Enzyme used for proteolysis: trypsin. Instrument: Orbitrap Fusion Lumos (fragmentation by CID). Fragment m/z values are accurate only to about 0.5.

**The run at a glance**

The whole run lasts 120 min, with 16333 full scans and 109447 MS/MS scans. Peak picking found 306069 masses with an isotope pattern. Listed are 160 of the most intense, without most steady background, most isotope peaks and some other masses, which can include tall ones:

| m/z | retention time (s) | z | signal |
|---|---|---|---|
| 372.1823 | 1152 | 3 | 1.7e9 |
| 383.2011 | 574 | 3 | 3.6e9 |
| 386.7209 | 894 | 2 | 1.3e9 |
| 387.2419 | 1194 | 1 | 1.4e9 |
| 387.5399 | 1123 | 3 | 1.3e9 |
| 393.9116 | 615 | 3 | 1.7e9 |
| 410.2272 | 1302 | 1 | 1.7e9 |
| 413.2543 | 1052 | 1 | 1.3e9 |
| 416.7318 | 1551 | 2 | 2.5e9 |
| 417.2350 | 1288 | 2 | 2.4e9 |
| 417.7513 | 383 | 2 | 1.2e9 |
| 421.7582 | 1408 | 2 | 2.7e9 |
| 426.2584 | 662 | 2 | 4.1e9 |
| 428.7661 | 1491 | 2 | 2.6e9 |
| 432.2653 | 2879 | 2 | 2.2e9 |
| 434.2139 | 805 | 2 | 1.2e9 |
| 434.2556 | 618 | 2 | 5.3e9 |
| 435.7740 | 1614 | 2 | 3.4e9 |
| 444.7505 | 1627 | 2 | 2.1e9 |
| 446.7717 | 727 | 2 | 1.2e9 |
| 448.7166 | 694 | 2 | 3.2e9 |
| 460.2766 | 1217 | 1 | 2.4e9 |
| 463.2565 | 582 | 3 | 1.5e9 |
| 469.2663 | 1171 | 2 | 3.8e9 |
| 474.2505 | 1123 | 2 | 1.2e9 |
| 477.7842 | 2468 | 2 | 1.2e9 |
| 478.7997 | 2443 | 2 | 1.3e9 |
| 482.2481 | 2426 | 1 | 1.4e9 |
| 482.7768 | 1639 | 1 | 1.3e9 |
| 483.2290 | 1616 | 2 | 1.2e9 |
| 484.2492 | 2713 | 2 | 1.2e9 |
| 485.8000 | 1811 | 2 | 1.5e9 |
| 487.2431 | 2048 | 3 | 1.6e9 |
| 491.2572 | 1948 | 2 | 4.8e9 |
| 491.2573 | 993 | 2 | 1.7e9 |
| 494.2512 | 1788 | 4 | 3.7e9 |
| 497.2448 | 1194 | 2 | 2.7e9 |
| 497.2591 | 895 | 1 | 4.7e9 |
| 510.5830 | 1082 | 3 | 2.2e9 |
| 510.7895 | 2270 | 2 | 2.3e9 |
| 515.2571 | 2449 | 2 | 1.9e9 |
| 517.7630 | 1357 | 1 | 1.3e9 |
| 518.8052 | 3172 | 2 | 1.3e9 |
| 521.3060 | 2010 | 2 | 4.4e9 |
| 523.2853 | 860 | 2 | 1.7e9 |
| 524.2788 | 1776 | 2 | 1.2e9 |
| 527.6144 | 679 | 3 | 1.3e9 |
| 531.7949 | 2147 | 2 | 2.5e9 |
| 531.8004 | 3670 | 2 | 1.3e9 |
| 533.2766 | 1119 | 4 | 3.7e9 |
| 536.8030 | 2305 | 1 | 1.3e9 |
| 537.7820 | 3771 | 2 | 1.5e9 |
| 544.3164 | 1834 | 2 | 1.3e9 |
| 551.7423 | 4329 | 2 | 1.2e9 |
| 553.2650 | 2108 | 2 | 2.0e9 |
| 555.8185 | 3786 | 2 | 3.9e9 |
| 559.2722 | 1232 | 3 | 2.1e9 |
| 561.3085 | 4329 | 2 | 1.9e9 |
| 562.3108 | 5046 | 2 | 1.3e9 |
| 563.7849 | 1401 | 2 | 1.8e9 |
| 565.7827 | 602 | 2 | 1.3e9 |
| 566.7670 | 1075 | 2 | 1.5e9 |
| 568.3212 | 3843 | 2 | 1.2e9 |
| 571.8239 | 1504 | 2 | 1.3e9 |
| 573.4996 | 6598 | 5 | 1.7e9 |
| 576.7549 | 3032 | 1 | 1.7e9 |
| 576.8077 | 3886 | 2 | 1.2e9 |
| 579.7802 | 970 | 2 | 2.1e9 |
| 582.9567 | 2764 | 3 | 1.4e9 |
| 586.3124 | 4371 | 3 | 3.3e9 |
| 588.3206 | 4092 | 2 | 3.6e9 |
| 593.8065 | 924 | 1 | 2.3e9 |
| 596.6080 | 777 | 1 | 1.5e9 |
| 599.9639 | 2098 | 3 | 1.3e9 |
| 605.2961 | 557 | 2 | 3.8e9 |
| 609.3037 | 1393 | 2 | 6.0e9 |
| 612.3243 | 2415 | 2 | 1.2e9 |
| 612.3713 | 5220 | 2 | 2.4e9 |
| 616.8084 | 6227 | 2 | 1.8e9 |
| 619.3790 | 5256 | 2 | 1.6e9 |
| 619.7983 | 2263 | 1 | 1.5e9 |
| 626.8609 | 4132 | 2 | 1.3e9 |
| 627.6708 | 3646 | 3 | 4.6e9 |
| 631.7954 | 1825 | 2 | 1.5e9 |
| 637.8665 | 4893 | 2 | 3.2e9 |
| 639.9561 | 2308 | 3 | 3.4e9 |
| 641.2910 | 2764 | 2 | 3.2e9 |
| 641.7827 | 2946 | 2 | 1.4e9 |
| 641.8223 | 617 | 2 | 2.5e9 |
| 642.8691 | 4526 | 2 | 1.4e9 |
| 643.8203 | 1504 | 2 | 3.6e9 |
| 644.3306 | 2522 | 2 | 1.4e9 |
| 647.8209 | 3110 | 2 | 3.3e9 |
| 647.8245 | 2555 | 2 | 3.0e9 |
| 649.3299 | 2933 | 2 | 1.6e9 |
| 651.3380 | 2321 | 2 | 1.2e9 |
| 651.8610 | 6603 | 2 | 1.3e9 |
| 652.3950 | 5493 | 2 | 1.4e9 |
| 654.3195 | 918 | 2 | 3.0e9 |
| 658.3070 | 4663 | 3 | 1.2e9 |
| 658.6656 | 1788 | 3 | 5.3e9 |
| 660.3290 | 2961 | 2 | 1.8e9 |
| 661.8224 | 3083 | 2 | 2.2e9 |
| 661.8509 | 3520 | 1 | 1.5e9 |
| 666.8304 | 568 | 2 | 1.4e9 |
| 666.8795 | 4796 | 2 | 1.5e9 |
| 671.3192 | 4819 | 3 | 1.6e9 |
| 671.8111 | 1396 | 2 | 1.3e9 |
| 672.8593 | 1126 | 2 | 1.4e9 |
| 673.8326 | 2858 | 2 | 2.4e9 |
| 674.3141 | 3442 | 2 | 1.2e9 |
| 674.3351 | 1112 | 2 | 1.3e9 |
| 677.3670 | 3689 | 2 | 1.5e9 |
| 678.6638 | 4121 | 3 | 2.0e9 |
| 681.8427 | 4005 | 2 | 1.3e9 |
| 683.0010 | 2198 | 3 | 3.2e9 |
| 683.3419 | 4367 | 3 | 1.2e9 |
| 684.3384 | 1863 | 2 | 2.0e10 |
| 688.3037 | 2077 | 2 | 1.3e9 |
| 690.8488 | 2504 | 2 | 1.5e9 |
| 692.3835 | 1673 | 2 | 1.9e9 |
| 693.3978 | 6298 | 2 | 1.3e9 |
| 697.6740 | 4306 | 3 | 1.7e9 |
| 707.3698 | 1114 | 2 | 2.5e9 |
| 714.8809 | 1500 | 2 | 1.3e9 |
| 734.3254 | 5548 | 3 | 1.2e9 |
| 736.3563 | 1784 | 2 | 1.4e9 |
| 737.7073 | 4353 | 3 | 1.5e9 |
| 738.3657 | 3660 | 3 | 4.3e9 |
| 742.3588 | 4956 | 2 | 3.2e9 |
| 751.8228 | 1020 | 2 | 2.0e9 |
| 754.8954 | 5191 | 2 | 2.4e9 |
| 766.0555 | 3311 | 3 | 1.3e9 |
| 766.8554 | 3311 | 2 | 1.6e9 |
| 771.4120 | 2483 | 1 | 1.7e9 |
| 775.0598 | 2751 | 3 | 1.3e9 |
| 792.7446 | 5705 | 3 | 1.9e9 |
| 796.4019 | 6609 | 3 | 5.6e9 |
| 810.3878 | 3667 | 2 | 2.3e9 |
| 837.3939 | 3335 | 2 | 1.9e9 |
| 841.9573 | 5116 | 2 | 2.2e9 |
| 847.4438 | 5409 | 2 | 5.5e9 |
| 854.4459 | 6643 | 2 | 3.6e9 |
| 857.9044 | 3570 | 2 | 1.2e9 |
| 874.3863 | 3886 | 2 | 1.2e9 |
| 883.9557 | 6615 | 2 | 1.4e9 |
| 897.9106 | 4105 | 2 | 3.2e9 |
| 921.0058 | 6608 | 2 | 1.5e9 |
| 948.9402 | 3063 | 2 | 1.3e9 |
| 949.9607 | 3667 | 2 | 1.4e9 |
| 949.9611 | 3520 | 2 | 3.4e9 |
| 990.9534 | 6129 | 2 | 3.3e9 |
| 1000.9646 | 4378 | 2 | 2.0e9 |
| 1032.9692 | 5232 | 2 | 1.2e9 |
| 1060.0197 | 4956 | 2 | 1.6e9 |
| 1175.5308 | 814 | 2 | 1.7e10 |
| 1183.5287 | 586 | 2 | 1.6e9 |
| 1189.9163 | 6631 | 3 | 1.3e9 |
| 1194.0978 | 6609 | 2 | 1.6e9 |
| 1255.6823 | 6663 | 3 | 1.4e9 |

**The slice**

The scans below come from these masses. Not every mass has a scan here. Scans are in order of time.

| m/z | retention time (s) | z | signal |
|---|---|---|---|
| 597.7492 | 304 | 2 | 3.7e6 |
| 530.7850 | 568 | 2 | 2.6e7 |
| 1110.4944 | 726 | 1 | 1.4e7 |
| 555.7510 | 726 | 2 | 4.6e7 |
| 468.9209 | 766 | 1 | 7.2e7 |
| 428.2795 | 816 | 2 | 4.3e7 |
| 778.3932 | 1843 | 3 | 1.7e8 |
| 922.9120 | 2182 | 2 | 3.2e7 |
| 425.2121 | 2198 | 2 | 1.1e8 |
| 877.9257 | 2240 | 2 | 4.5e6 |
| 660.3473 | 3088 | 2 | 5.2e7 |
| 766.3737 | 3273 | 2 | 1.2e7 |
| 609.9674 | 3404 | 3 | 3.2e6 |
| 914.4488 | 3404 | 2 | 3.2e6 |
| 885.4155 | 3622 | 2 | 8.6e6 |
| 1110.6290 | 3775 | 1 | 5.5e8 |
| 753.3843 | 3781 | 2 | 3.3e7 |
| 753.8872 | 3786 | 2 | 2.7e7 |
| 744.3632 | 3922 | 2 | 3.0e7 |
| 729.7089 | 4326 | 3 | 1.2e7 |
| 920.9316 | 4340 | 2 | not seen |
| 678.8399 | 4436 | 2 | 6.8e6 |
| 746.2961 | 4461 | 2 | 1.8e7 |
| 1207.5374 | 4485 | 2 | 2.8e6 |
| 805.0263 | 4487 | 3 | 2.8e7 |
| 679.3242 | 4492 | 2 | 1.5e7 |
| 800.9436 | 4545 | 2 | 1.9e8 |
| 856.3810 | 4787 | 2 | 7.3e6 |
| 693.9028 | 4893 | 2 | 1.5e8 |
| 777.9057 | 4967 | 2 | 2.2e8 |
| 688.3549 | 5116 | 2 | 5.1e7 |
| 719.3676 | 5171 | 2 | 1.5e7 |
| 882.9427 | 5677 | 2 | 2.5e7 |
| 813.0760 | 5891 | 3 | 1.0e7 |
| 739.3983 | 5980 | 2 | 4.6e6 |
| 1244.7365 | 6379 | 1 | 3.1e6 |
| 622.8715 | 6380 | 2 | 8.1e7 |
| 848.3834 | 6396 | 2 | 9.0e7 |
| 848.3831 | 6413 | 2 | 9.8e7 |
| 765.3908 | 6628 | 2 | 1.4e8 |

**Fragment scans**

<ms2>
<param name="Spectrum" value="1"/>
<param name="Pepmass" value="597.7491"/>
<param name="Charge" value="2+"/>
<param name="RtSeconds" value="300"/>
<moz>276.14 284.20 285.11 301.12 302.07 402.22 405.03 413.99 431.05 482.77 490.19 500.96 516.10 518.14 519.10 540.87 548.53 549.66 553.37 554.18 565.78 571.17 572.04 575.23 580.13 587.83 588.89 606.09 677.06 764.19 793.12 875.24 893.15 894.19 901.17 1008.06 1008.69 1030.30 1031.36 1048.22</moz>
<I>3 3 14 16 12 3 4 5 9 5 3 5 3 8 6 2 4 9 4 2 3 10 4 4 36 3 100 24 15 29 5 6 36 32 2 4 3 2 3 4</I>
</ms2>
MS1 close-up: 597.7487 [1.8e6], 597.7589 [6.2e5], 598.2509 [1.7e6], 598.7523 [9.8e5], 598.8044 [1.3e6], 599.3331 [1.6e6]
Fragment matches:
m/z 276.14: y_2
m/z 405.03: y_3
m/z 431.05: b_3
m/z 490.19: a_4
m/z 518.14: b_4
m/z 571.17: b_5-H2O
m/z 572.04: b_5-H2O M+1
m/z 588.89: precursor-H2O²⁺
m/z 606.09: y_5
m/z 677.06: y_6
m/z 764.19: y_7
m/z 875.24: y_8-H2O
m/z 893.15: y_8
m/z 901.17: b_8-H2O
m/z 1030.30: b_9-H2O
m/z 1048.22: b_9
ID: WDESASNEEK (99%)

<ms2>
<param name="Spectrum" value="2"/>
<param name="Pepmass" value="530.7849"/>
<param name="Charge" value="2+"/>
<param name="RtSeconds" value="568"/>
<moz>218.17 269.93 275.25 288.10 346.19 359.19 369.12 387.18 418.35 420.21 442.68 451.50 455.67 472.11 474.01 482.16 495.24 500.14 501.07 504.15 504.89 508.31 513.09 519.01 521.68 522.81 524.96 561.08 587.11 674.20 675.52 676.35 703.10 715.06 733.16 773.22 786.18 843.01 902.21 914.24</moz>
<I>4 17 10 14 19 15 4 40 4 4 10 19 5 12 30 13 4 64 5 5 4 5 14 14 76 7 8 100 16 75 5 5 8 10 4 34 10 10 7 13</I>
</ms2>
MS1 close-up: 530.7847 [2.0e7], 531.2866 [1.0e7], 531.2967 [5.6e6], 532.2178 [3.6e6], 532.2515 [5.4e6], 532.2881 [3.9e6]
Fragment matches:
m/z 218.17: y_2
m/z 269.93: b_3-H2O
m/z 275.25: y_3
m/z 288.10: b_3
m/z 346.19: y_4
m/z 359.19: a_4
m/z 369.12: b_4-H2O
m/z 387.18: b_4 or y_8²⁺
m/z 442.68: y_9-H2O²⁺
m/z 451.50: y_9²⁺
m/z 472.11: a_5
m/z 474.01: y_5
m/z 482.16: b_5-H2O
m/z 495.24: y_10²⁺
m/z 500.14: b_5
m/z 501.07: b_5 M+1
m/z 521.68: precursor-H2O²⁺
m/z 561.08: y_6
m/z 587.11: b_6
m/z 674.20: y_7
m/z 715.06: b_7
m/z 773.22: y_8
m/z 786.18: b_8
m/z 843.01: b_9
m/z 902.21: y_9
m/z 914.24: b_10
ID: ASEVLSQAGAK (99%)

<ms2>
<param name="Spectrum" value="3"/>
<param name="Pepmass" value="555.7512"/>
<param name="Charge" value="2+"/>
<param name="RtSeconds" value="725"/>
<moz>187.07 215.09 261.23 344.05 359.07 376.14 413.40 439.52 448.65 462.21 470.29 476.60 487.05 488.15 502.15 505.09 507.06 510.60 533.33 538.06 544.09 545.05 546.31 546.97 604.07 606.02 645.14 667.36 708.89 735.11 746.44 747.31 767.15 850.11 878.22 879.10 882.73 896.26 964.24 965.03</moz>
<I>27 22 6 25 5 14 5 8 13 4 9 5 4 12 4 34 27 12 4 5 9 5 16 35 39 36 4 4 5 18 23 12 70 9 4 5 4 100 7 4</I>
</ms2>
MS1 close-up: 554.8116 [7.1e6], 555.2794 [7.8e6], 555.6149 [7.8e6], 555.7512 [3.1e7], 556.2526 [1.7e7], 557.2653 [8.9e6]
Fragment matches:
m/z 187.07: a_2
m/z 215.09: b_2
m/z 261.23: y_2
m/z 344.05: b_3
m/z 359.07: y_3-NH3
m/z 376.14: y_3
m/z 448.65: y_7²⁺
m/z 487.05: y_4-H2O
m/z 488.15: y_4-NH3
m/z 505.09: y_4
m/z 507.06: b_4
m/z 546.97: precursor-H2O²⁺
m/z 604.07: y_5
m/z 606.02: b_5
m/z 735.11: b_6
m/z 767.15: y_6
m/z 850.11: b_7
m/z 878.22: y_7-H2O
m/z 879.10: y_7-NH3
m/z 896.26: y_7
m/z 964.24: b_8
ID: DVEYVEDNK (99%)

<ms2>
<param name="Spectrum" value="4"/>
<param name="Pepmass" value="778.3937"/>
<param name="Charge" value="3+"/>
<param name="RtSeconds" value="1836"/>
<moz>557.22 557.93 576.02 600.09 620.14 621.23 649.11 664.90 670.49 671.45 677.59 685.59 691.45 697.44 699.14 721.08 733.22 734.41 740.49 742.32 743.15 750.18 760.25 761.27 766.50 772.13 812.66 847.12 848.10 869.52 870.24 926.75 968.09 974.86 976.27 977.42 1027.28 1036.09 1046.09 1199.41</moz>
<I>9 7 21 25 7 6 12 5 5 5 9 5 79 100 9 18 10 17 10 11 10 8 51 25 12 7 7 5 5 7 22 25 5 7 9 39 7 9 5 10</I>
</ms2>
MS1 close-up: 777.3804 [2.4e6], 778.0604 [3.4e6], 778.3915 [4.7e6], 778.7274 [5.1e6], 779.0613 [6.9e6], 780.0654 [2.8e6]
Fragment matches:
m/z 557.22: y_10²⁺
m/z 620.14: y_6
m/z 697.44: y_19³⁺
m/z 699.14: y_13²⁺
m/z 733.22: y_7
m/z 734.41: b_13-H2O²⁺ or y_20-H2O³⁺
m/z 740.49: y_20³⁺
m/z 772.13: precursor-H2O³⁺
m/z 870.24: y_16²⁺
m/z 926.75: y_17²⁺
m/z 968.09: y_18-H2O²⁺
m/z 977.42: y_18²⁺
m/z 1036.09: b_19²⁺
ID: LEHTINNLGVQHENLSAAESR picked at isotope +1 (98%)

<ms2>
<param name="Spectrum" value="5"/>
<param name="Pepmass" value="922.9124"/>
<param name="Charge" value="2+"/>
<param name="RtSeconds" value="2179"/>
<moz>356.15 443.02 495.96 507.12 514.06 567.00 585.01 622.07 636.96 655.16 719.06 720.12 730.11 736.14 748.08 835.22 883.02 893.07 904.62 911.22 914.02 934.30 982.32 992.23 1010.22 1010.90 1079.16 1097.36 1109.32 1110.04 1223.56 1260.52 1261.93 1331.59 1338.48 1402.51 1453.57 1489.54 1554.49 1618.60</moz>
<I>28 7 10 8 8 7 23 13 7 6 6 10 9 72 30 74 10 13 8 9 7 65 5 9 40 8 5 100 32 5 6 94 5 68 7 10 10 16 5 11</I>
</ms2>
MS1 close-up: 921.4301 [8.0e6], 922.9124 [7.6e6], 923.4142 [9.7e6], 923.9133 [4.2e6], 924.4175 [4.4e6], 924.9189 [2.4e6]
Fragment matches:
m/z 356.15: b_3
m/z 443.02: b_4
m/z 495.96: b_5-H2O
m/z 507.12: y_5
m/z 514.06: b_5
m/z 567.00: b_6-H2O
m/z 585.01: b_6
m/z 622.07: y_6
m/z 719.06: y_7-NH3
m/z 720.12: a_7
m/z 730.11: b_7-H2O
m/z 736.14: y_7
m/z 748.08: b_7
m/z 835.22: y_8
m/z 893.07: b_8-H2O
m/z 911.22: b_8
m/z 934.30: y_9
m/z 982.32: a_9
m/z 992.23: b_9-H2O
m/z 1010.22: b_9
m/z 1097.36: y_10
m/z 1109.32: b_10
m/z 1223.56: b_11
m/z 1260.52: y_11
m/z 1331.59: y_12
m/z 1338.48: b_12
m/z 1402.51: y_13
m/z 1453.57: b_13
m/z 1489.54: y_14
m/z 1554.49: b_14
m/z 1618.60: y_15
ID: PEESAAYYVVNDDTSGK (99%)

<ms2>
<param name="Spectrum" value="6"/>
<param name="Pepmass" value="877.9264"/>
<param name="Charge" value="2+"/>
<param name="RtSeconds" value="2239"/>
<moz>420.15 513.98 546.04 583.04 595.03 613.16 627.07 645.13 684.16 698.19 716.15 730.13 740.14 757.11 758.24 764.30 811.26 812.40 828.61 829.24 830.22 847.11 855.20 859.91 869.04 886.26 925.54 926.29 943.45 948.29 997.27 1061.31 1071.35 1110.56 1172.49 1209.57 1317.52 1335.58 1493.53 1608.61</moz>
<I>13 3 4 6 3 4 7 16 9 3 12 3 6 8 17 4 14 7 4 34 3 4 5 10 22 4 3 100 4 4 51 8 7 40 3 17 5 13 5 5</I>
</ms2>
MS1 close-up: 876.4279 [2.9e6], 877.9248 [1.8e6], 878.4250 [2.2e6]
Fragment matches:
m/z 420.15: y_4
m/z 546.04: b_5
m/z 583.04: y_5
m/z 627.07: b_6-H2O
m/z 645.13: b_6
m/z 684.16: y_6
m/z 730.13: a_7
m/z 740.14: b_7-H2O
m/z 758.24: b_7
m/z 811.26: b_8-H2O
m/z 812.40: b_8-H2O M+1
m/z 829.24: b_8
m/z 830.22: b_8 M+1
m/z 869.04: precursor-H2O²⁺
m/z 886.26: b_9
m/z 926.29: y_9
m/z 943.45: b_10
m/z 997.27: y_10
m/z 1071.35: b_11
m/z 1110.56: y_11
m/z 1172.49: b_12
m/z 1209.57: y_12
m/z 1317.52: b_13-H2O
m/z 1335.58: b_13
m/z 1493.53: b_15
m/z 1608.61: b_16
ID: ITDSEVLAGGQTYSADK (99%)

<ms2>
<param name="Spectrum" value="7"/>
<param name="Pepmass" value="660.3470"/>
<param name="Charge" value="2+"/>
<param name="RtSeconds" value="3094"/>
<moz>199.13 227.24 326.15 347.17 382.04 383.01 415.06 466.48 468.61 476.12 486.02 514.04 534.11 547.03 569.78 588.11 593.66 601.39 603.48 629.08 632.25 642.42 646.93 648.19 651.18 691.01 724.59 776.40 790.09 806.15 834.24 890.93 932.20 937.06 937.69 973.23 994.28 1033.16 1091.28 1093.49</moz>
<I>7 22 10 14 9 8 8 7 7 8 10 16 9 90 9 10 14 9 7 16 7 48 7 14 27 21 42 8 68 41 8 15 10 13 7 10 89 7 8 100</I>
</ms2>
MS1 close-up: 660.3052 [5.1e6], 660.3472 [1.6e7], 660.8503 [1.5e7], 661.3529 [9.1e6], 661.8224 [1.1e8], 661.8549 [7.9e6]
Fragment matches:
m/z 199.13: a_2
m/z 227.24: b_2
m/z 326.15: b_3
m/z 347.17: y_3
m/z 476.12: y_4
m/z 486.02: a_5
m/z 514.04: b_5
m/z 547.03: y_5
m/z 603.48: y_12²⁺
m/z 629.08: b_6
m/z 651.18: precursor-H2O²⁺
m/z 691.01: y_7
m/z 806.15: y_8
m/z 937.06: y_9
m/z 973.23: b_10
m/z 994.28: y_10
m/z 1093.49: y_11
ID: ILVGMDGSAESLK (99%)

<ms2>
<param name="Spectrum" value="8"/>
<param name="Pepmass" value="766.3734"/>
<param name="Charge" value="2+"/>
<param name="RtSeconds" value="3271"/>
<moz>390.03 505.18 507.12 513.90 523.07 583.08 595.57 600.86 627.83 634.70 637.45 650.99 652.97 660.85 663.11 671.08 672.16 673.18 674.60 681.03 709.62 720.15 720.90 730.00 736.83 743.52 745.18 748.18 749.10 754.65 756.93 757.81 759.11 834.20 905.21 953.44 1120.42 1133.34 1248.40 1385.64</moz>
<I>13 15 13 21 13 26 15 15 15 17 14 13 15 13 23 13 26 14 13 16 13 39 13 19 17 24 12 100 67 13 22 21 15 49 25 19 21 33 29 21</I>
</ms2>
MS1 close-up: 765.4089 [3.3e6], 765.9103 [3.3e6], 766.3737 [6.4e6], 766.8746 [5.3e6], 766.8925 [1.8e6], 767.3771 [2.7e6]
Fragment matches:
m/z 505.18: y_5
m/z 663.11: y_7
m/z 709.62: y_14²⁺
m/z 720.15: y_8
m/z 834.20: y_9
m/z 905.21: y_10
m/z 1133.34: y_11
m/z 1248.40: y_12
m/z 1385.64: b_14
ID: IGLDC(nem)ANGSASSIAK (99%)

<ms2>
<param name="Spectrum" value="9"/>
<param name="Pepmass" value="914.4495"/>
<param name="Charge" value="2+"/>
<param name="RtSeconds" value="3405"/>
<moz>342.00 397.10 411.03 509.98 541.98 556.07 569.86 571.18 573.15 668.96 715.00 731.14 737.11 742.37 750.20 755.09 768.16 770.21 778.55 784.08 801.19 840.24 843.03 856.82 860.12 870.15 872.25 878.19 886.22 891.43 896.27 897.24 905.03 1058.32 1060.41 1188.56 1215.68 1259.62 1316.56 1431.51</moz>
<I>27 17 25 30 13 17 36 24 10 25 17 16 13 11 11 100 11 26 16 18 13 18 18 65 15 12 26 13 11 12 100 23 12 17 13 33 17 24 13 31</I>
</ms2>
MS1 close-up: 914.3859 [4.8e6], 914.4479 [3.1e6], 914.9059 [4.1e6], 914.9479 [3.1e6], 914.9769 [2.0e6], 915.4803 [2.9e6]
Fragment matches:
m/z 397.10: y_3
m/z 742.37: a_7
m/z 750.20: y_13²⁺
m/z 770.21: b_7
m/z 840.24: y_7
m/z 856.82: y_15²⁺
m/z 1058.32: y_9
m/z 1316.56: b_12
m/z 1431.51: b_13
ID: DRGITQVSMNLTDYSK (99%)

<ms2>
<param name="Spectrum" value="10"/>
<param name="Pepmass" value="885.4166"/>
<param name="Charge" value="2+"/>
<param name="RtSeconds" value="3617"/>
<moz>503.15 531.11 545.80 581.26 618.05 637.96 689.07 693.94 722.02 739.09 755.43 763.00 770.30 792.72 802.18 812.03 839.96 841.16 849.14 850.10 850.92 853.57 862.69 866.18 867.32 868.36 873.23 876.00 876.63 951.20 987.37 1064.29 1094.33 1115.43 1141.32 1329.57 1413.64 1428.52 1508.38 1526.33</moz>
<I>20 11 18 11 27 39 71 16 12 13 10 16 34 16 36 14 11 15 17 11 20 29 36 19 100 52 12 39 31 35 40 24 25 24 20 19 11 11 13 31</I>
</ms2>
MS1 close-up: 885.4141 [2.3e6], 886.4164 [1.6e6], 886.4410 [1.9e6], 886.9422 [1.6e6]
Fragment matches:
m/z 503.15: y_4
m/z 618.05: y_5
m/z 689.07: y_6
m/z 802.18: y_7
m/z 873.23: y_8
m/z 876.00: precursor-H2O²⁺
m/z 987.37: y_9
m/z 1064.29: b_9-NH3
m/z 1115.43: y_10
m/z 1413.64: y_13
ID: QC(nem)ANLQNAIADAEQR (99%)

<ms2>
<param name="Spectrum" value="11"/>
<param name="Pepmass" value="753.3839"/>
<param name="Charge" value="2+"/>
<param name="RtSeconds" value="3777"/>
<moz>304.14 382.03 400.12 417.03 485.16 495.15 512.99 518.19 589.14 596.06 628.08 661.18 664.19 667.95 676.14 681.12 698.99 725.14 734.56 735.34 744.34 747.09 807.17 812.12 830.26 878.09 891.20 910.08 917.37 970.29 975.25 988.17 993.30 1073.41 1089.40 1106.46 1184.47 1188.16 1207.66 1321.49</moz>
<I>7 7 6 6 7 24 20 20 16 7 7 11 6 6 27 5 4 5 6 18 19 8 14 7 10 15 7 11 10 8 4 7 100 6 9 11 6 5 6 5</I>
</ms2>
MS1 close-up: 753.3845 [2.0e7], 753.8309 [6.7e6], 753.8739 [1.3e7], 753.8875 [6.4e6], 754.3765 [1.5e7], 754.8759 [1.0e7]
Fragment matches:
m/z 304.14: y_2
m/z 382.03: b_4-H2O
m/z 417.03: y_3
m/z 485.16: a_5
m/z 495.15: b_5-H2O
m/z 512.99: b_5
m/z 518.19: y_4
m/z 589.14: y_5
m/z 628.08: b_6
m/z 661.18: y_12²⁺
m/z 676.14: y_6
m/z 681.12: b_7-H2O
m/z 744.34: precursor-H2O²⁺
m/z 807.17: y_7
m/z 812.12: b_8-H2O
m/z 830.26: b_8
m/z 878.09: y_8
m/z 917.37: b_9
m/z 970.29: b_10-H2O
m/z 975.25: y_9-H2O
m/z 988.17: b_10
m/z 993.30: y_9
m/z 1089.40: b_11
m/z 1106.46: y_10
m/z 1184.47: b_12-H2O
m/z 1321.49: y_12
ID: AINTIDAMSATIER (99%)

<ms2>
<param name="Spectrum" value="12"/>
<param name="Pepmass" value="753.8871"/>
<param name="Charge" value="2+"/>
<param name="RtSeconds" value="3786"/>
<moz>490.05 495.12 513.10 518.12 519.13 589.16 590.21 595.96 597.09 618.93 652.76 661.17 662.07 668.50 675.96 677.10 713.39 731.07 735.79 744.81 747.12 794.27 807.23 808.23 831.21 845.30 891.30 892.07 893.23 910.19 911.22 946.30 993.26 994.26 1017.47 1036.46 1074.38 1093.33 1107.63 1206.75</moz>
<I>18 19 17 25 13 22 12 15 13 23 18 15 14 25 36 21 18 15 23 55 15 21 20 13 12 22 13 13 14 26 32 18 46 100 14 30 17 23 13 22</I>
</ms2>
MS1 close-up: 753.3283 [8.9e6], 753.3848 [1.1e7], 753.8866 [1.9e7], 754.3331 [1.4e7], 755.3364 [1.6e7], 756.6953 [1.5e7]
Fragment matches:
m/z 495.12: b_5-H2O
m/z 513.10: b_5
m/z 518.12: y_4
m/z 589.16: y_5
m/z 661.17: y_12²⁺
m/z 807.23: y_7
m/z 808.23: y_7 M+1
m/z 993.26: y_9
ID: AINTIDAMSATIER picked at isotope +1 (65%) or none of these (35%)

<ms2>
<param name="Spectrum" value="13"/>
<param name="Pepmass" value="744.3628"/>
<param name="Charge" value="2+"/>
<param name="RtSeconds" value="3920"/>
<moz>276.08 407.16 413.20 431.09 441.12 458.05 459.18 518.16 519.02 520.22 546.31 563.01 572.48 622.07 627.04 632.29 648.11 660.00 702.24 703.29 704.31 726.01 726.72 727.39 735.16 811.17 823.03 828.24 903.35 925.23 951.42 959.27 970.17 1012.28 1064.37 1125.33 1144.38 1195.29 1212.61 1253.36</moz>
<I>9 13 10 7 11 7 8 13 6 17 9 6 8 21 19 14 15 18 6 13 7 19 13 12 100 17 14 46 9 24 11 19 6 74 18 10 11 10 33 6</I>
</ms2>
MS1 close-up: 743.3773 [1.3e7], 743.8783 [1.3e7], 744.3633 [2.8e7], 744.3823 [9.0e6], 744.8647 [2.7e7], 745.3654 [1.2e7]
Fragment matches:
m/z 276.08: y_2 or b_2
m/z 407.16: y_3
m/z 458.05: b_4-H2O
m/z 459.18: b_4-NH3
m/z 520.22: y_4
m/z 563.01: b_5
m/z 648.11: y_5
m/z 660.00: b_6-NH3
m/z 735.16: precursor-H2O²⁺
m/z 811.17: y_6
m/z 925.23: y_7
m/z 1012.28: y_8
m/z 1064.37: b_9-NH3
m/z 1125.33: y_9
m/z 1195.29: b_10-NH3 or y_10-NH3
m/z 1212.61: y_10
ID: QFSISNYQLMEK (99%)

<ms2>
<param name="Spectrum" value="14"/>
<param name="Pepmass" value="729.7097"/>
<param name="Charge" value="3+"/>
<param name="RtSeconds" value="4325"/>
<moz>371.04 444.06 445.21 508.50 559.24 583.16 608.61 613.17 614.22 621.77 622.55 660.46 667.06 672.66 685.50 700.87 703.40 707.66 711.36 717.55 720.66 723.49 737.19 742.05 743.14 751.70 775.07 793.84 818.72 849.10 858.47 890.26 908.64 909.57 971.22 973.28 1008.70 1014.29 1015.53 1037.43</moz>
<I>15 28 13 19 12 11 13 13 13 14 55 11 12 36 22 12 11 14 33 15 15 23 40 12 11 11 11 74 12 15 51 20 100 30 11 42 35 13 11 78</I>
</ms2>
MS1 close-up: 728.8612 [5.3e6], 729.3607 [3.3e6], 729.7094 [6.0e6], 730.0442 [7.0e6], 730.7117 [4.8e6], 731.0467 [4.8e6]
Fragment matches:
m/z 371.04: b_4
m/z 559.24: y_10²⁺
m/z 672.66: y_12²⁺
m/z 737.19: y_13²⁺
m/z 793.84: y_14²⁺
m/z 858.47: y_15²⁺
m/z 973.28: y_17²⁺
m/z 1037.43: y_19²⁺
ID: LGAETELEQVTGIREEDGIK (99%)

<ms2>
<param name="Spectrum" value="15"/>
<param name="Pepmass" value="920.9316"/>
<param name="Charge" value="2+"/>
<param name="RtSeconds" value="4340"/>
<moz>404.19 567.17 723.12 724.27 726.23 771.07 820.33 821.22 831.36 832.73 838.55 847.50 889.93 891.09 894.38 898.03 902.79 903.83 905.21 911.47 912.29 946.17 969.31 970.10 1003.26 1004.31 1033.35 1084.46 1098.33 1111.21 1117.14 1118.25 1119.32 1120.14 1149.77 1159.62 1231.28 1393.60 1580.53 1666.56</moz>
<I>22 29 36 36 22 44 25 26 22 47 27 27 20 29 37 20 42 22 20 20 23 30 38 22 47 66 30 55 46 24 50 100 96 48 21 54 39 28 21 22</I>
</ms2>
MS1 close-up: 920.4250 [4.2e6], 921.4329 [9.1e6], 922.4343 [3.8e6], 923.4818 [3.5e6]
Fragment matches:
m/z 404.19: y_3
m/z 567.17: y_4
m/z 723.12: b_6
m/z 820.33: b_7-NH3
m/z 831.36: y_6
m/z 894.38: b_8
m/z 911.47: precursor-H2O²⁺
m/z 912.29: precursor-NH3²⁺
m/z 946.17: y_7
m/z 1003.26: y_8
m/z 1117.14: y_9
m/z 1393.60: y_11
ID: FLADYINGDTYYQTR picked at isotope +1 (55%) or FLADYIN(deam)GDTYYQTR (45%)
A deamidated peptide is hard to tell from a heavier isotope of the unmodified one.

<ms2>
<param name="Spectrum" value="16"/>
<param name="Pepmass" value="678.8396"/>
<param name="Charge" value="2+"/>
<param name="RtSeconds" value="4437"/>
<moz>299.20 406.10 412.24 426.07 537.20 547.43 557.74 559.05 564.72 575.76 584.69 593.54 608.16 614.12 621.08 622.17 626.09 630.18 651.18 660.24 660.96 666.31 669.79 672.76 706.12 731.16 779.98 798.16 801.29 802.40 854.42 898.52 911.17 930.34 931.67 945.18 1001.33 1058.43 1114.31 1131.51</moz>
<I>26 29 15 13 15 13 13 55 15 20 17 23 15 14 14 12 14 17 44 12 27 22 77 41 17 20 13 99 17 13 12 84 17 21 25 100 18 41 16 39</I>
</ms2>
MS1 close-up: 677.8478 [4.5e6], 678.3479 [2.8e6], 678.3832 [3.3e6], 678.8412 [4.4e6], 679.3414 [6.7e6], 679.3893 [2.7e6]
Fragment matches:
m/z 299.20: b_3
m/z 406.10: y_4
m/z 412.24: b_4
m/z 537.20: y_5
m/z 559.05: b_5
m/z 651.18: y_6
m/z 669.79: precursor-H2O²⁺
m/z 706.12: b_6
m/z 798.16: y_7
m/z 945.18: y_8
m/z 1058.43: y_9
ID: IGQLFFNMGSSR (99%)

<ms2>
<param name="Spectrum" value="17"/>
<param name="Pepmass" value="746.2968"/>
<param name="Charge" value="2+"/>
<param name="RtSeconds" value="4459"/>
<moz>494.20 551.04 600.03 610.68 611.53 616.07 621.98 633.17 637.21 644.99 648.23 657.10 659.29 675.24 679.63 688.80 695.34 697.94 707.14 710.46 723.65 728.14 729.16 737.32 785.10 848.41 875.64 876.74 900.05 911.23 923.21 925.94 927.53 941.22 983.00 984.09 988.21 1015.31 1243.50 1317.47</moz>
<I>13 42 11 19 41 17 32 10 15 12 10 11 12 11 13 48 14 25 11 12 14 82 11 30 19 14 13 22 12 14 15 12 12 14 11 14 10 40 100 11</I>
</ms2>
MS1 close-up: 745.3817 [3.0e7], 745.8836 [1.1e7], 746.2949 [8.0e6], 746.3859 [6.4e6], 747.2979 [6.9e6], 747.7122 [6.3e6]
Fragment matches:
m/z 494.20: y_4
m/z 551.04: y_5
m/z 621.98: y_10²⁺
m/z 707.14: b_5
m/z 737.32: precursor-H2O²⁺
m/z 785.10: y_7
m/z 900.05: y_8
m/z 923.21: b_7-H2O
m/z 941.22: b_7
m/z 1015.31: y_9
m/z 1243.50: y_10
m/z 1317.47: b_11
ID: TFC(nem)DDSFGGFDR (99%)

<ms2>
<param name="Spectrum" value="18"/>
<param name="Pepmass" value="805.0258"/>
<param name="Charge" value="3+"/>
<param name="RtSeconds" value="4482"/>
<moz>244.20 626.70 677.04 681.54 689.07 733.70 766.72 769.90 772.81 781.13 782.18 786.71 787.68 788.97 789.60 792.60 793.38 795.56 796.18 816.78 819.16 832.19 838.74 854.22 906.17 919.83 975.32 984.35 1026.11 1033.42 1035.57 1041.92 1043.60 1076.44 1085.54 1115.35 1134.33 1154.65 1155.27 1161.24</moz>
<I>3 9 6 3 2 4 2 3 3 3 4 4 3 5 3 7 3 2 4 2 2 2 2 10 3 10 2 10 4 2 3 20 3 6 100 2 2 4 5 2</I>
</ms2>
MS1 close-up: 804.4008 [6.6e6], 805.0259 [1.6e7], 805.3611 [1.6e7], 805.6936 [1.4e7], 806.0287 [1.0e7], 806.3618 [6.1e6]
Fragment matches:
m/z 244.20: b_2
m/z 626.70: y_11²⁺
m/z 788.97: y_14-H2O²⁺
m/z 816.78: b_14²⁺
m/z 819.16: b_7
m/z 854.22: y_15²⁺
m/z 919.83: y_16²⁺
m/z 984.35: y_17²⁺
m/z 1026.11: b_18²⁺
m/z 1041.92: y_18²⁺
m/z 1085.54: y_19²⁺
m/z 1134.33: b_20²⁺
ID: NESDEMIQLTHGNYSSLMESK (99%)

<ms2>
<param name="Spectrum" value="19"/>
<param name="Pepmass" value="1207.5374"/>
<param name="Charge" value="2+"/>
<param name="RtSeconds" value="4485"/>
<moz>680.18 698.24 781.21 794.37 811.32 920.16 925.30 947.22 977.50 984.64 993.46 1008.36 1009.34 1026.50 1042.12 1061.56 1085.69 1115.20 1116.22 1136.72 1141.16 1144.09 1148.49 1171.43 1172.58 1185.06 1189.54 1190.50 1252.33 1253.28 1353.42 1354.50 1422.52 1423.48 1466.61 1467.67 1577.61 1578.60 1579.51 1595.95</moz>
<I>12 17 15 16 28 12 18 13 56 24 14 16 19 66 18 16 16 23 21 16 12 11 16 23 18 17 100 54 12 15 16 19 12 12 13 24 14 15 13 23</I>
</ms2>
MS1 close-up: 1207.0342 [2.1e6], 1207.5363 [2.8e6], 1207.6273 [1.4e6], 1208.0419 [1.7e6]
Fragment matches:
m/z 781.21: y_7
m/z 920.16: y_16²⁺
m/z 947.22: b_8
m/z 984.64: y_17²⁺
m/z 1042.12: y_18²⁺
m/z 1085.69: y_19²⁺
m/z 1252.33: y_11
m/z 1353.42: y_12
m/z 1466.61: y_13
ID: NESDEMIQLTHGNYSSLMESK picked at isotope +1 (90%)

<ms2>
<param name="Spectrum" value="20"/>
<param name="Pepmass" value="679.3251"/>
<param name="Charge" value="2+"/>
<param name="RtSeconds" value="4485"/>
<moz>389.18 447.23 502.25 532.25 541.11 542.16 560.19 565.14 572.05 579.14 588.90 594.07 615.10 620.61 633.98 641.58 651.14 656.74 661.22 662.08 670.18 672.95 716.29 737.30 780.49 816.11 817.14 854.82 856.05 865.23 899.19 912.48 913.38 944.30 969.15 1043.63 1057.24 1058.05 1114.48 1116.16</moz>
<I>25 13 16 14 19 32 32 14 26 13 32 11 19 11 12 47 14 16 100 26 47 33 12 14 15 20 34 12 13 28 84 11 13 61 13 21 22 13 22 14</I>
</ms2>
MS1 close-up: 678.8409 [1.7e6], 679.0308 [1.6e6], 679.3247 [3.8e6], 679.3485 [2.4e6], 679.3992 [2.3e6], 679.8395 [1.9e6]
Fragment matches:
m/z 389.18: y_3
m/z 502.25: y_4
m/z 670.18: precursor-H2O²⁺
m/z 716.29: y_6
m/z 944.30: y_7
m/z 1057.24: y_8
m/z 1058.05: y_8 M+1
ID: DGQLC(nem)DVIVDR (60%) or none of these (40%)

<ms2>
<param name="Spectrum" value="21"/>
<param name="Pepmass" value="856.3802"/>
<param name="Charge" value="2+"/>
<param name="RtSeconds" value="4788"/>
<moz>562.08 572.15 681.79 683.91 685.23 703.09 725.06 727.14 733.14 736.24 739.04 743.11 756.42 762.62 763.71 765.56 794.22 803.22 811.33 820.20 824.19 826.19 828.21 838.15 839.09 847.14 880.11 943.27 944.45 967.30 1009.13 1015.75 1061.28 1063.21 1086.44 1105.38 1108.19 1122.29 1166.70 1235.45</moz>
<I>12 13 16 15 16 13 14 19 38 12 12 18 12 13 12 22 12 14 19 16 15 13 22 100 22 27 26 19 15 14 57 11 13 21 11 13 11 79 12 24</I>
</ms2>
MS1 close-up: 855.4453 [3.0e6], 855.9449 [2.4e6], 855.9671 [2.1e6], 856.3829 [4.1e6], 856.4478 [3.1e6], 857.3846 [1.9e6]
Fragment matches:
m/z 572.15: b_5-H2O
m/z 685.23: b_6-H2O
m/z 733.14: y_5
m/z 847.14: precursor-H2O²⁺
m/z 880.11: y_6
m/z 1009.13: y_7
m/z 1122.29: y_8
m/z 1235.45: y_9
ID: FTDLLLEM(ox)DENC(nem)K (90%)

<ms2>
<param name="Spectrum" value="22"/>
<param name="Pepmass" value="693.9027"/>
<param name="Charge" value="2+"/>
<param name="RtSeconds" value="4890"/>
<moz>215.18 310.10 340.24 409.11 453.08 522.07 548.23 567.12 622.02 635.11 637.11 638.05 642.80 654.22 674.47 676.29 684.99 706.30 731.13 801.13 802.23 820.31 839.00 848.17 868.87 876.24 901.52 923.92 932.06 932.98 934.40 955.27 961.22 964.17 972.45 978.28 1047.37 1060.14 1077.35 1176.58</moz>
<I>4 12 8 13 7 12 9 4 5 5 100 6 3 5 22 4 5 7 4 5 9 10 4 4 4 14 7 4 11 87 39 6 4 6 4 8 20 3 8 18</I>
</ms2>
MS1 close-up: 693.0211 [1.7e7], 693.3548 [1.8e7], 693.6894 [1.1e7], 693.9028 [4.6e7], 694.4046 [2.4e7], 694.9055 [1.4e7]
Fragment matches:
m/z 310.10: y_2
m/z 340.24: b_3
m/z 409.11: y_3
m/z 453.08: b_4
m/z 522.07: y_4
m/z 567.12: b_5
m/z 635.11: y_5
m/z 637.11: y_11²⁺
m/z 706.30: y_6
m/z 802.23: y_7-H2O
m/z 820.31: y_7
m/z 848.17: b_8-NH3
m/z 934.40: y_8
m/z 961.22: b_9-NH3
m/z 978.28: b_9
m/z 1047.37: y_9
m/z 1077.35: b_10
m/z 1176.58: y_10
ID: LPEINNALIVYK (99%)

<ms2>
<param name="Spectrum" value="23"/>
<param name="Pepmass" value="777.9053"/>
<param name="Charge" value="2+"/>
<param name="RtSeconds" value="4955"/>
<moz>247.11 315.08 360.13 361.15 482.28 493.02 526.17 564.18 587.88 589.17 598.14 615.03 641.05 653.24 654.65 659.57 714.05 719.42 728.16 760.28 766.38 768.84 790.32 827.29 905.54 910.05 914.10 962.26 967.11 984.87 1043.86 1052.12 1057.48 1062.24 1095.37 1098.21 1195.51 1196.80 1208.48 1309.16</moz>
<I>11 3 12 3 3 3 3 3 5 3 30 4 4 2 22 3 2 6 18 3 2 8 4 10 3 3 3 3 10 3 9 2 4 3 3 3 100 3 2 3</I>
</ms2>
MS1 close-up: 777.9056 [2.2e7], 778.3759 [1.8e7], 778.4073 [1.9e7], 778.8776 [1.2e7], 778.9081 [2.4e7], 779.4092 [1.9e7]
Fragment matches:
m/z 247.11: b_2
m/z 360.13: b_3
m/z 361.15: b_3 M+1
m/z 526.17: y_4
m/z 598.14: y_11²⁺
m/z 641.05: y_5
m/z 654.65: y_12²⁺
m/z 728.16: y_6
m/z 768.84: precursor-H2O²⁺
m/z 827.29: y_7 or b_8
m/z 1195.51: y_11
ID: VFIPASLVSDSYEK (99%)

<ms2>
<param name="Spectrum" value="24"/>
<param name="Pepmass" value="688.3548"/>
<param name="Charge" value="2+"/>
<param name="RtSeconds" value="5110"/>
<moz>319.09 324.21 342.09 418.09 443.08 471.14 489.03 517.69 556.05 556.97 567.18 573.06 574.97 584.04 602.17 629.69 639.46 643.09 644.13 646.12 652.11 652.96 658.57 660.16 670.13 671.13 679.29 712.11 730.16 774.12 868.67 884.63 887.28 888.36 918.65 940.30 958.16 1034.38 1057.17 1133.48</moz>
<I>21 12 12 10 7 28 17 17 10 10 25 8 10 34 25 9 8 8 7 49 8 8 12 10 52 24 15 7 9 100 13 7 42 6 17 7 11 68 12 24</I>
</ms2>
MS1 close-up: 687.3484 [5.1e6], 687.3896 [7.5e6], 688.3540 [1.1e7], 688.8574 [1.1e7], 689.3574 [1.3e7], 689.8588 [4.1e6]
Fragment matches:
m/z 319.09: y_3
m/z 342.09: b_3
m/z 418.09: y_4
m/z 471.14: b_4-H2O
m/z 489.03: b_4
m/z 517.69: y_8²⁺
m/z 567.18: y_9²⁺
m/z 602.17: b_5
m/z 646.12: y_5
m/z 679.29: precursor-H2O²⁺
m/z 712.11: b_6-H2O
m/z 730.16: b_6
m/z 774.12: y_6
m/z 887.28: y_7
m/z 888.36: y_7 M+1
m/z 940.30: b_7-H2O
m/z 1034.38: y_8
m/z 1133.48: y_9
ID: EIVFIQC(nem)VGSR (99%)

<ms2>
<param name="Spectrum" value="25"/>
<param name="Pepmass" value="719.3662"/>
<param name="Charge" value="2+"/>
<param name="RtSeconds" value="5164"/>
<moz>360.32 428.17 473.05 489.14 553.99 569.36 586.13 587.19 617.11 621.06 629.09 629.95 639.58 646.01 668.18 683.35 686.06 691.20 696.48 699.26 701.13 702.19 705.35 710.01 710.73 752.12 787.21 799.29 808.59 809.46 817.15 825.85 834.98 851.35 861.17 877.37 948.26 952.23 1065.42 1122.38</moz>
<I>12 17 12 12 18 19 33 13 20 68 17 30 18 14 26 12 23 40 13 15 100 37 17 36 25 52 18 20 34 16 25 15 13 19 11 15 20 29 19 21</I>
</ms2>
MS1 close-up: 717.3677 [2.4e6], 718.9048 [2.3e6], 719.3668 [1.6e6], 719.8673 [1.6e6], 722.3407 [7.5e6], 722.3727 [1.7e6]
Fragment matches:
m/z 621.06: y_5
m/z 668.18: b_7-H2O
m/z 686.06: b_7
m/z 710.01: precursor-H2O²⁺
m/z 752.12: y_6
m/z 817.15: b_8
m/z 851.35: y_7
m/z 952.23: y_8
m/z 1065.42: y_9
ID: SADVLTVMPEFTK (90%)

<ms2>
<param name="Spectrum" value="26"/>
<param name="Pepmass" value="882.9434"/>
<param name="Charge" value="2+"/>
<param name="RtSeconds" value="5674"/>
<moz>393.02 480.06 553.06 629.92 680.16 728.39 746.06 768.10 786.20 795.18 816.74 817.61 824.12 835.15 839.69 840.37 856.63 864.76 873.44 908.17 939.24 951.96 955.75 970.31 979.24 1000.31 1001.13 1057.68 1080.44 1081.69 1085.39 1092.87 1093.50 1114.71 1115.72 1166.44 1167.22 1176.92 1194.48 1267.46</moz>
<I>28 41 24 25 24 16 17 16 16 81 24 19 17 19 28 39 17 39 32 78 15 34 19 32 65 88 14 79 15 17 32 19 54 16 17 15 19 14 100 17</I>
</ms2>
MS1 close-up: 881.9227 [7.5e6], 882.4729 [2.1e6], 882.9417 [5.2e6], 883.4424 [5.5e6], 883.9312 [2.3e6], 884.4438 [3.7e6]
Fragment matches:
m/z 393.02: y_3
m/z 480.06: y_4
m/z 553.06: b_6-H2O
m/z 680.16: y_6
m/z 786.20: b_8
m/z 795.18: y_7
m/z 873.44: precursor-H2O²⁺
m/z 908.17: y_8
m/z 970.31: b_10
m/z 979.24: y_9
m/z 1080.44: y_10
m/z 1085.39: b_11
m/z 1194.48: y_11
m/z 1267.46: b_13-H2O
ID: AAIDTVNTAIDSISSMR (99%)

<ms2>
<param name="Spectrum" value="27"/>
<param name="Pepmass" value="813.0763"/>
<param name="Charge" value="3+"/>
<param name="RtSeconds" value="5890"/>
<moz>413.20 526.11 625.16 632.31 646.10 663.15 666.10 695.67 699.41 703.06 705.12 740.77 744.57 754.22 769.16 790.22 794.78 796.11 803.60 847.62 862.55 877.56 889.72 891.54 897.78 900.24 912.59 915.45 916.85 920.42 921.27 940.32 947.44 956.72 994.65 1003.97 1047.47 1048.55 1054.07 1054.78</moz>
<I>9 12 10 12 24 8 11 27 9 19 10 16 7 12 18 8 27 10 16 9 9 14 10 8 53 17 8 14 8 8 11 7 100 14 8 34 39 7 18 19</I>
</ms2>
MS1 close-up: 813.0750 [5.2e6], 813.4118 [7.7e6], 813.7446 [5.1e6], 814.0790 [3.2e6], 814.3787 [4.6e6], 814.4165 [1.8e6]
Fragment matches:
m/z 526.11: b_5-H2O
m/z 625.16: b_6-H2O
m/z 646.10: b_12²⁺
m/z 666.10: y_6
m/z 695.67: b_13²⁺
m/z 754.22: y_13²⁺
m/z 847.62: y_15²⁺
m/z 877.56: b_16-H2O²⁺
m/z 897.78: y_16²⁺
m/z 900.24: y_8
m/z 947.44: y_17²⁺
m/z 1003.97: y_18²⁺
m/z 1047.47: y_9
m/z 1048.55: y_9 M+1
m/z 1054.78: y_19²⁺
ID: DTLTIVTADHSHVFSFGGYTLR (90%)

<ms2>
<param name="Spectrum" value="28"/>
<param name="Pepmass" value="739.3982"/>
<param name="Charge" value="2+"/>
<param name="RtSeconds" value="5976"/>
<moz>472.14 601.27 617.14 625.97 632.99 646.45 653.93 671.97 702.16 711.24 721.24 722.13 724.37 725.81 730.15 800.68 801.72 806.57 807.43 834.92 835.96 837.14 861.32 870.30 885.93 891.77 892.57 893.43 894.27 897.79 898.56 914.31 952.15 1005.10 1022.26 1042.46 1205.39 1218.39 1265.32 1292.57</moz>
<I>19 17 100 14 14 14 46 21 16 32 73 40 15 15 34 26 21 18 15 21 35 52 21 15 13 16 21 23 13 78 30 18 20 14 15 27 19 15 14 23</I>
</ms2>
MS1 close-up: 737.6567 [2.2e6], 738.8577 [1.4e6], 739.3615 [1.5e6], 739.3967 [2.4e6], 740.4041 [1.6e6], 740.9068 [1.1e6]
Fragment matches:
m/z 472.14: y_4
m/z 601.27: y_5
m/z 730.15: precursor-H2O²⁺
m/z 914.31: y_8
m/z 1042.46: y_9
m/z 1205.39: y_10
m/z 1218.39: b_11
m/z 1292.57: y_11
ID: NASYQEIAELVLK (80%) or none of these (20%)

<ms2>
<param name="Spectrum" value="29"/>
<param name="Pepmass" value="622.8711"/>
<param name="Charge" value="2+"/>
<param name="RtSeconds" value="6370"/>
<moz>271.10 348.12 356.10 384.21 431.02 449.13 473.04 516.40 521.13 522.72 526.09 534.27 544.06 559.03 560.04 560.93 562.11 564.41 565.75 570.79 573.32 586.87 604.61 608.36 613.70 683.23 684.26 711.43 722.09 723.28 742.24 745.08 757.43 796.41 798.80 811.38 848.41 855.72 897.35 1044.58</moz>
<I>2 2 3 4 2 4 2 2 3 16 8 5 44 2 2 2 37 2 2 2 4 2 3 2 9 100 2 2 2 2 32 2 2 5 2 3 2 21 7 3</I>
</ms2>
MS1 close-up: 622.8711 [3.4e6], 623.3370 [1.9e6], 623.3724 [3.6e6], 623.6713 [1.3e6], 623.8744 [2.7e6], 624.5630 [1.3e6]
Fragment matches:
m/z 348.12: b_3
m/z 384.21: y_3-H2O
m/z 431.02: b_4-H2O
m/z 449.13: b_4
m/z 522.72: y_9²⁺
m/z 534.27: a_5
m/z 544.06: b_5-H2O
m/z 562.11: b_5
m/z 613.70: precursor-H2O²⁺
m/z 683.23: y_6
m/z 684.26: y_6 M+1
m/z 796.41: y_7
m/z 897.35: y_8
m/z 1044.58: y_9
ID: SLFTIPIANIR (99%)

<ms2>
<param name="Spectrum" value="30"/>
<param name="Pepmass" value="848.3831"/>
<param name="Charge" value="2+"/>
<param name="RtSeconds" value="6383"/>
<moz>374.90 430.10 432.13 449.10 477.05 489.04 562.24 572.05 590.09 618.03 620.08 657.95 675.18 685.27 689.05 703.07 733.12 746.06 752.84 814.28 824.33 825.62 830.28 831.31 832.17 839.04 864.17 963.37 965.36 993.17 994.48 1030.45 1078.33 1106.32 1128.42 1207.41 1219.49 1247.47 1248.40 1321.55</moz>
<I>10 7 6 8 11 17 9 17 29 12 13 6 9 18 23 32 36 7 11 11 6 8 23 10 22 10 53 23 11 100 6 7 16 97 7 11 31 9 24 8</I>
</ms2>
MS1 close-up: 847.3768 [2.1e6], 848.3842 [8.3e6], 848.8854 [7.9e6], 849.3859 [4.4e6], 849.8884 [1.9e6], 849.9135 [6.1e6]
Against scan 21, the neutral mass is about 15.99 Da lighter. Shared peaks include scan 21's y_5. Shifted by that mass: that scan's y_6 to 864.17, y_7 to 993.17, y_8 to 1106.32, y_9 to 1219.49.
Fragment matches:
m/z 374.90: y_2
m/z 449.10: a_4
m/z 477.05: b_4
m/z 489.04: y_3
m/z 562.24: a_5
m/z 572.05: b_5-H2O
m/z 590.09: b_5
m/z 618.03: y_4
m/z 685.27: b_6-H2O
m/z 703.07: b_6
m/z 733.12: y_5
m/z 814.28: b_7-H2O
m/z 832.17: b_7
m/z 839.04: precursor-H2O²⁺
m/z 864.17: y_6
m/z 963.37: b_8
m/z 993.17: y_7
m/z 1078.33: b_9
m/z 1106.32: y_8
m/z 1207.41: b_10
m/z 1219.49: y_9
m/z 1321.55: b_11
ID: FTDLLLEMDENC(nem)K (99%)

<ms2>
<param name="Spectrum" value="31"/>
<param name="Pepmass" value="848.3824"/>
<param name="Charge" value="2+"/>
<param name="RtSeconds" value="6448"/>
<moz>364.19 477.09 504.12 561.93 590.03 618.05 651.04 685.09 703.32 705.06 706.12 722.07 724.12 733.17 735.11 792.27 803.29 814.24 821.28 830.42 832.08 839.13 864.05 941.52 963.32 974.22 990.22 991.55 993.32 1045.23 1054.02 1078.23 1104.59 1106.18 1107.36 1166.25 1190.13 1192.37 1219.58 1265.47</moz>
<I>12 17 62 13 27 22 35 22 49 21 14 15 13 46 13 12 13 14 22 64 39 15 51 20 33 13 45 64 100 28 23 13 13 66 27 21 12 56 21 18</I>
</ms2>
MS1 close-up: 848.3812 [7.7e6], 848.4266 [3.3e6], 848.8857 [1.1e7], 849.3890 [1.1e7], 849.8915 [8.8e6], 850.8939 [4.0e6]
The same precursor as scan 30. The peaks in common include that scan's b_8, b_9, y_4, y_5, y_6, y_7, y_8 and y_9.
Fragment matches:
m/z 364.19: b_3
m/z 477.09: b_4
m/z 590.03: b_5
m/z 618.05: y_4
m/z 685.09: b_6-H2O
m/z 703.32: b_6
m/z 724.12: y_11²⁺
m/z 733.17: y_5
m/z 814.24: b_7-H2O
m/z 832.08: b_7
m/z 839.13: precursor-H2O²⁺
m/z 864.05: y_6
m/z 963.32: b_8
m/z 993.32: y_7
m/z 1078.23: b_9
m/z 1106.18: y_8
m/z 1107.36: y_8 M+1
m/z 1219.58: y_9
ID: FTDLLLEMDENC(nem)K (99%)

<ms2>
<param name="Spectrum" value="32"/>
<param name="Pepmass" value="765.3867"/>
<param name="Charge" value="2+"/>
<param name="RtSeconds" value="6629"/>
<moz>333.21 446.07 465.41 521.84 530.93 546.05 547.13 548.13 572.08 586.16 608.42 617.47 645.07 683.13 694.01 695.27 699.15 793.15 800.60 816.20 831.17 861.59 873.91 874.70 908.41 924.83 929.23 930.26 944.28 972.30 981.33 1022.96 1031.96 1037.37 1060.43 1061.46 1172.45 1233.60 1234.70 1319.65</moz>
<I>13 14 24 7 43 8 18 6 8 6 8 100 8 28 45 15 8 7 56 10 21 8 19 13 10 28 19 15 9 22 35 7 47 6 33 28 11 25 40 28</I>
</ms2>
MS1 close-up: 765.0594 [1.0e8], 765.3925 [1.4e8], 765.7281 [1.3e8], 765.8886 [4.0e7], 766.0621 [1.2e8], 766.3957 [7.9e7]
Fragment matches:
m/z 546.05: y_4
m/z 586.16: b_4
m/z 645.07: y_5
m/z 699.15: b_5
m/z 831.17: y_7
m/z 944.28: y_8
m/z 1172.45: y_9
m/z 1319.65: y_10
ID: PIFC(nem)IGEVLEER (85%) or none of these (15%)

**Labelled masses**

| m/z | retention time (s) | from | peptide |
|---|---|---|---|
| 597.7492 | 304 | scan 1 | WDESASNEEK |
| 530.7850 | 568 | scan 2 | ASEVLSQAGAK |
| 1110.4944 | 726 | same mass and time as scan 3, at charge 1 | DVEYVEDNK |
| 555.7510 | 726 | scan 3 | DVEYVEDNK |
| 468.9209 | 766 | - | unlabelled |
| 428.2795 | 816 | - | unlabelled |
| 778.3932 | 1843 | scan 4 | LEHTINNLGVQHENLSAAESR picked at isotope +1 |
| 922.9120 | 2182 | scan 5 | PEESAAYYVVNDDTSGK |
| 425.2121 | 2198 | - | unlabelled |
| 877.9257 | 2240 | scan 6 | ITDSEVLAGGQTYSADK |
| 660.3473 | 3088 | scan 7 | ILVGMDGSAESLK |
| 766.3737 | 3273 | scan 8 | IGLDC(nem)ANGSASSIAK |
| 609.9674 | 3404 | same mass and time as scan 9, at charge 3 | DRGITQVSMNLTDYSK |
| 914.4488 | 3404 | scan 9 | DRGITQVSMNLTDYSK |
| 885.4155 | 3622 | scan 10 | QC(nem)ANLQNAIADAEQR |
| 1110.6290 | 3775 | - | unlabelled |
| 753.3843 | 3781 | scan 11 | AINTIDAMSATIER |
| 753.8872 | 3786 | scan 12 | AINTIDAMSATIER picked at isotope +1 (uncertain) |
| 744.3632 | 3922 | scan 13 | QFSISNYQLMEK |
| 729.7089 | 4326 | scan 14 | LGAETELEQVTGIREEDGIK |
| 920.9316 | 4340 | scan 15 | FLADYINGDTYYQTR picked at isotope +1 (uncertain) |
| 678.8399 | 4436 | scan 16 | IGQLFFNMGSSR |
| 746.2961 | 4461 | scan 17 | TFC(nem)DDSFGGFDR |
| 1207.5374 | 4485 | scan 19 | NESDEMIQLTHGNYSSLMESK picked at isotope +1 |
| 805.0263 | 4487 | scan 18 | NESDEMIQLTHGNYSSLMESK |
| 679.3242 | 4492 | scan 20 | DGQLC(nem)DVIVDR (uncertain) |
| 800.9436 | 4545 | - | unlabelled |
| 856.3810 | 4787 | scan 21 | FTDLLLEM(ox)DENC(nem)K |
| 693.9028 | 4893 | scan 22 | LPEINNALIVYK |
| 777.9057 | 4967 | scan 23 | VFIPASLVSDSYEK |
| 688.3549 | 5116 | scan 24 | EIVFIQC(nem)VGSR |
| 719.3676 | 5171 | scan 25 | SADVLTVMPEFTK |
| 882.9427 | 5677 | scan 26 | AAIDTVNTAIDSISSMR |
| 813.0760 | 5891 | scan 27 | DTLTIVTADHSHVFSFGGYTLR |
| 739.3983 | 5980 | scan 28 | NASYQEIAELVLK (uncertain) |
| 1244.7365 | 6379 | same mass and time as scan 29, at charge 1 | SLFTIPIANIR |
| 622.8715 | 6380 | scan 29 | SLFTIPIANIR |
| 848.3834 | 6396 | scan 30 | FTDLLLEMDENC(nem)K |
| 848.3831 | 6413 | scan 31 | FTDLLLEMDENC(nem)K |
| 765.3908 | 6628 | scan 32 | PIFC(nem)IGEVLEER |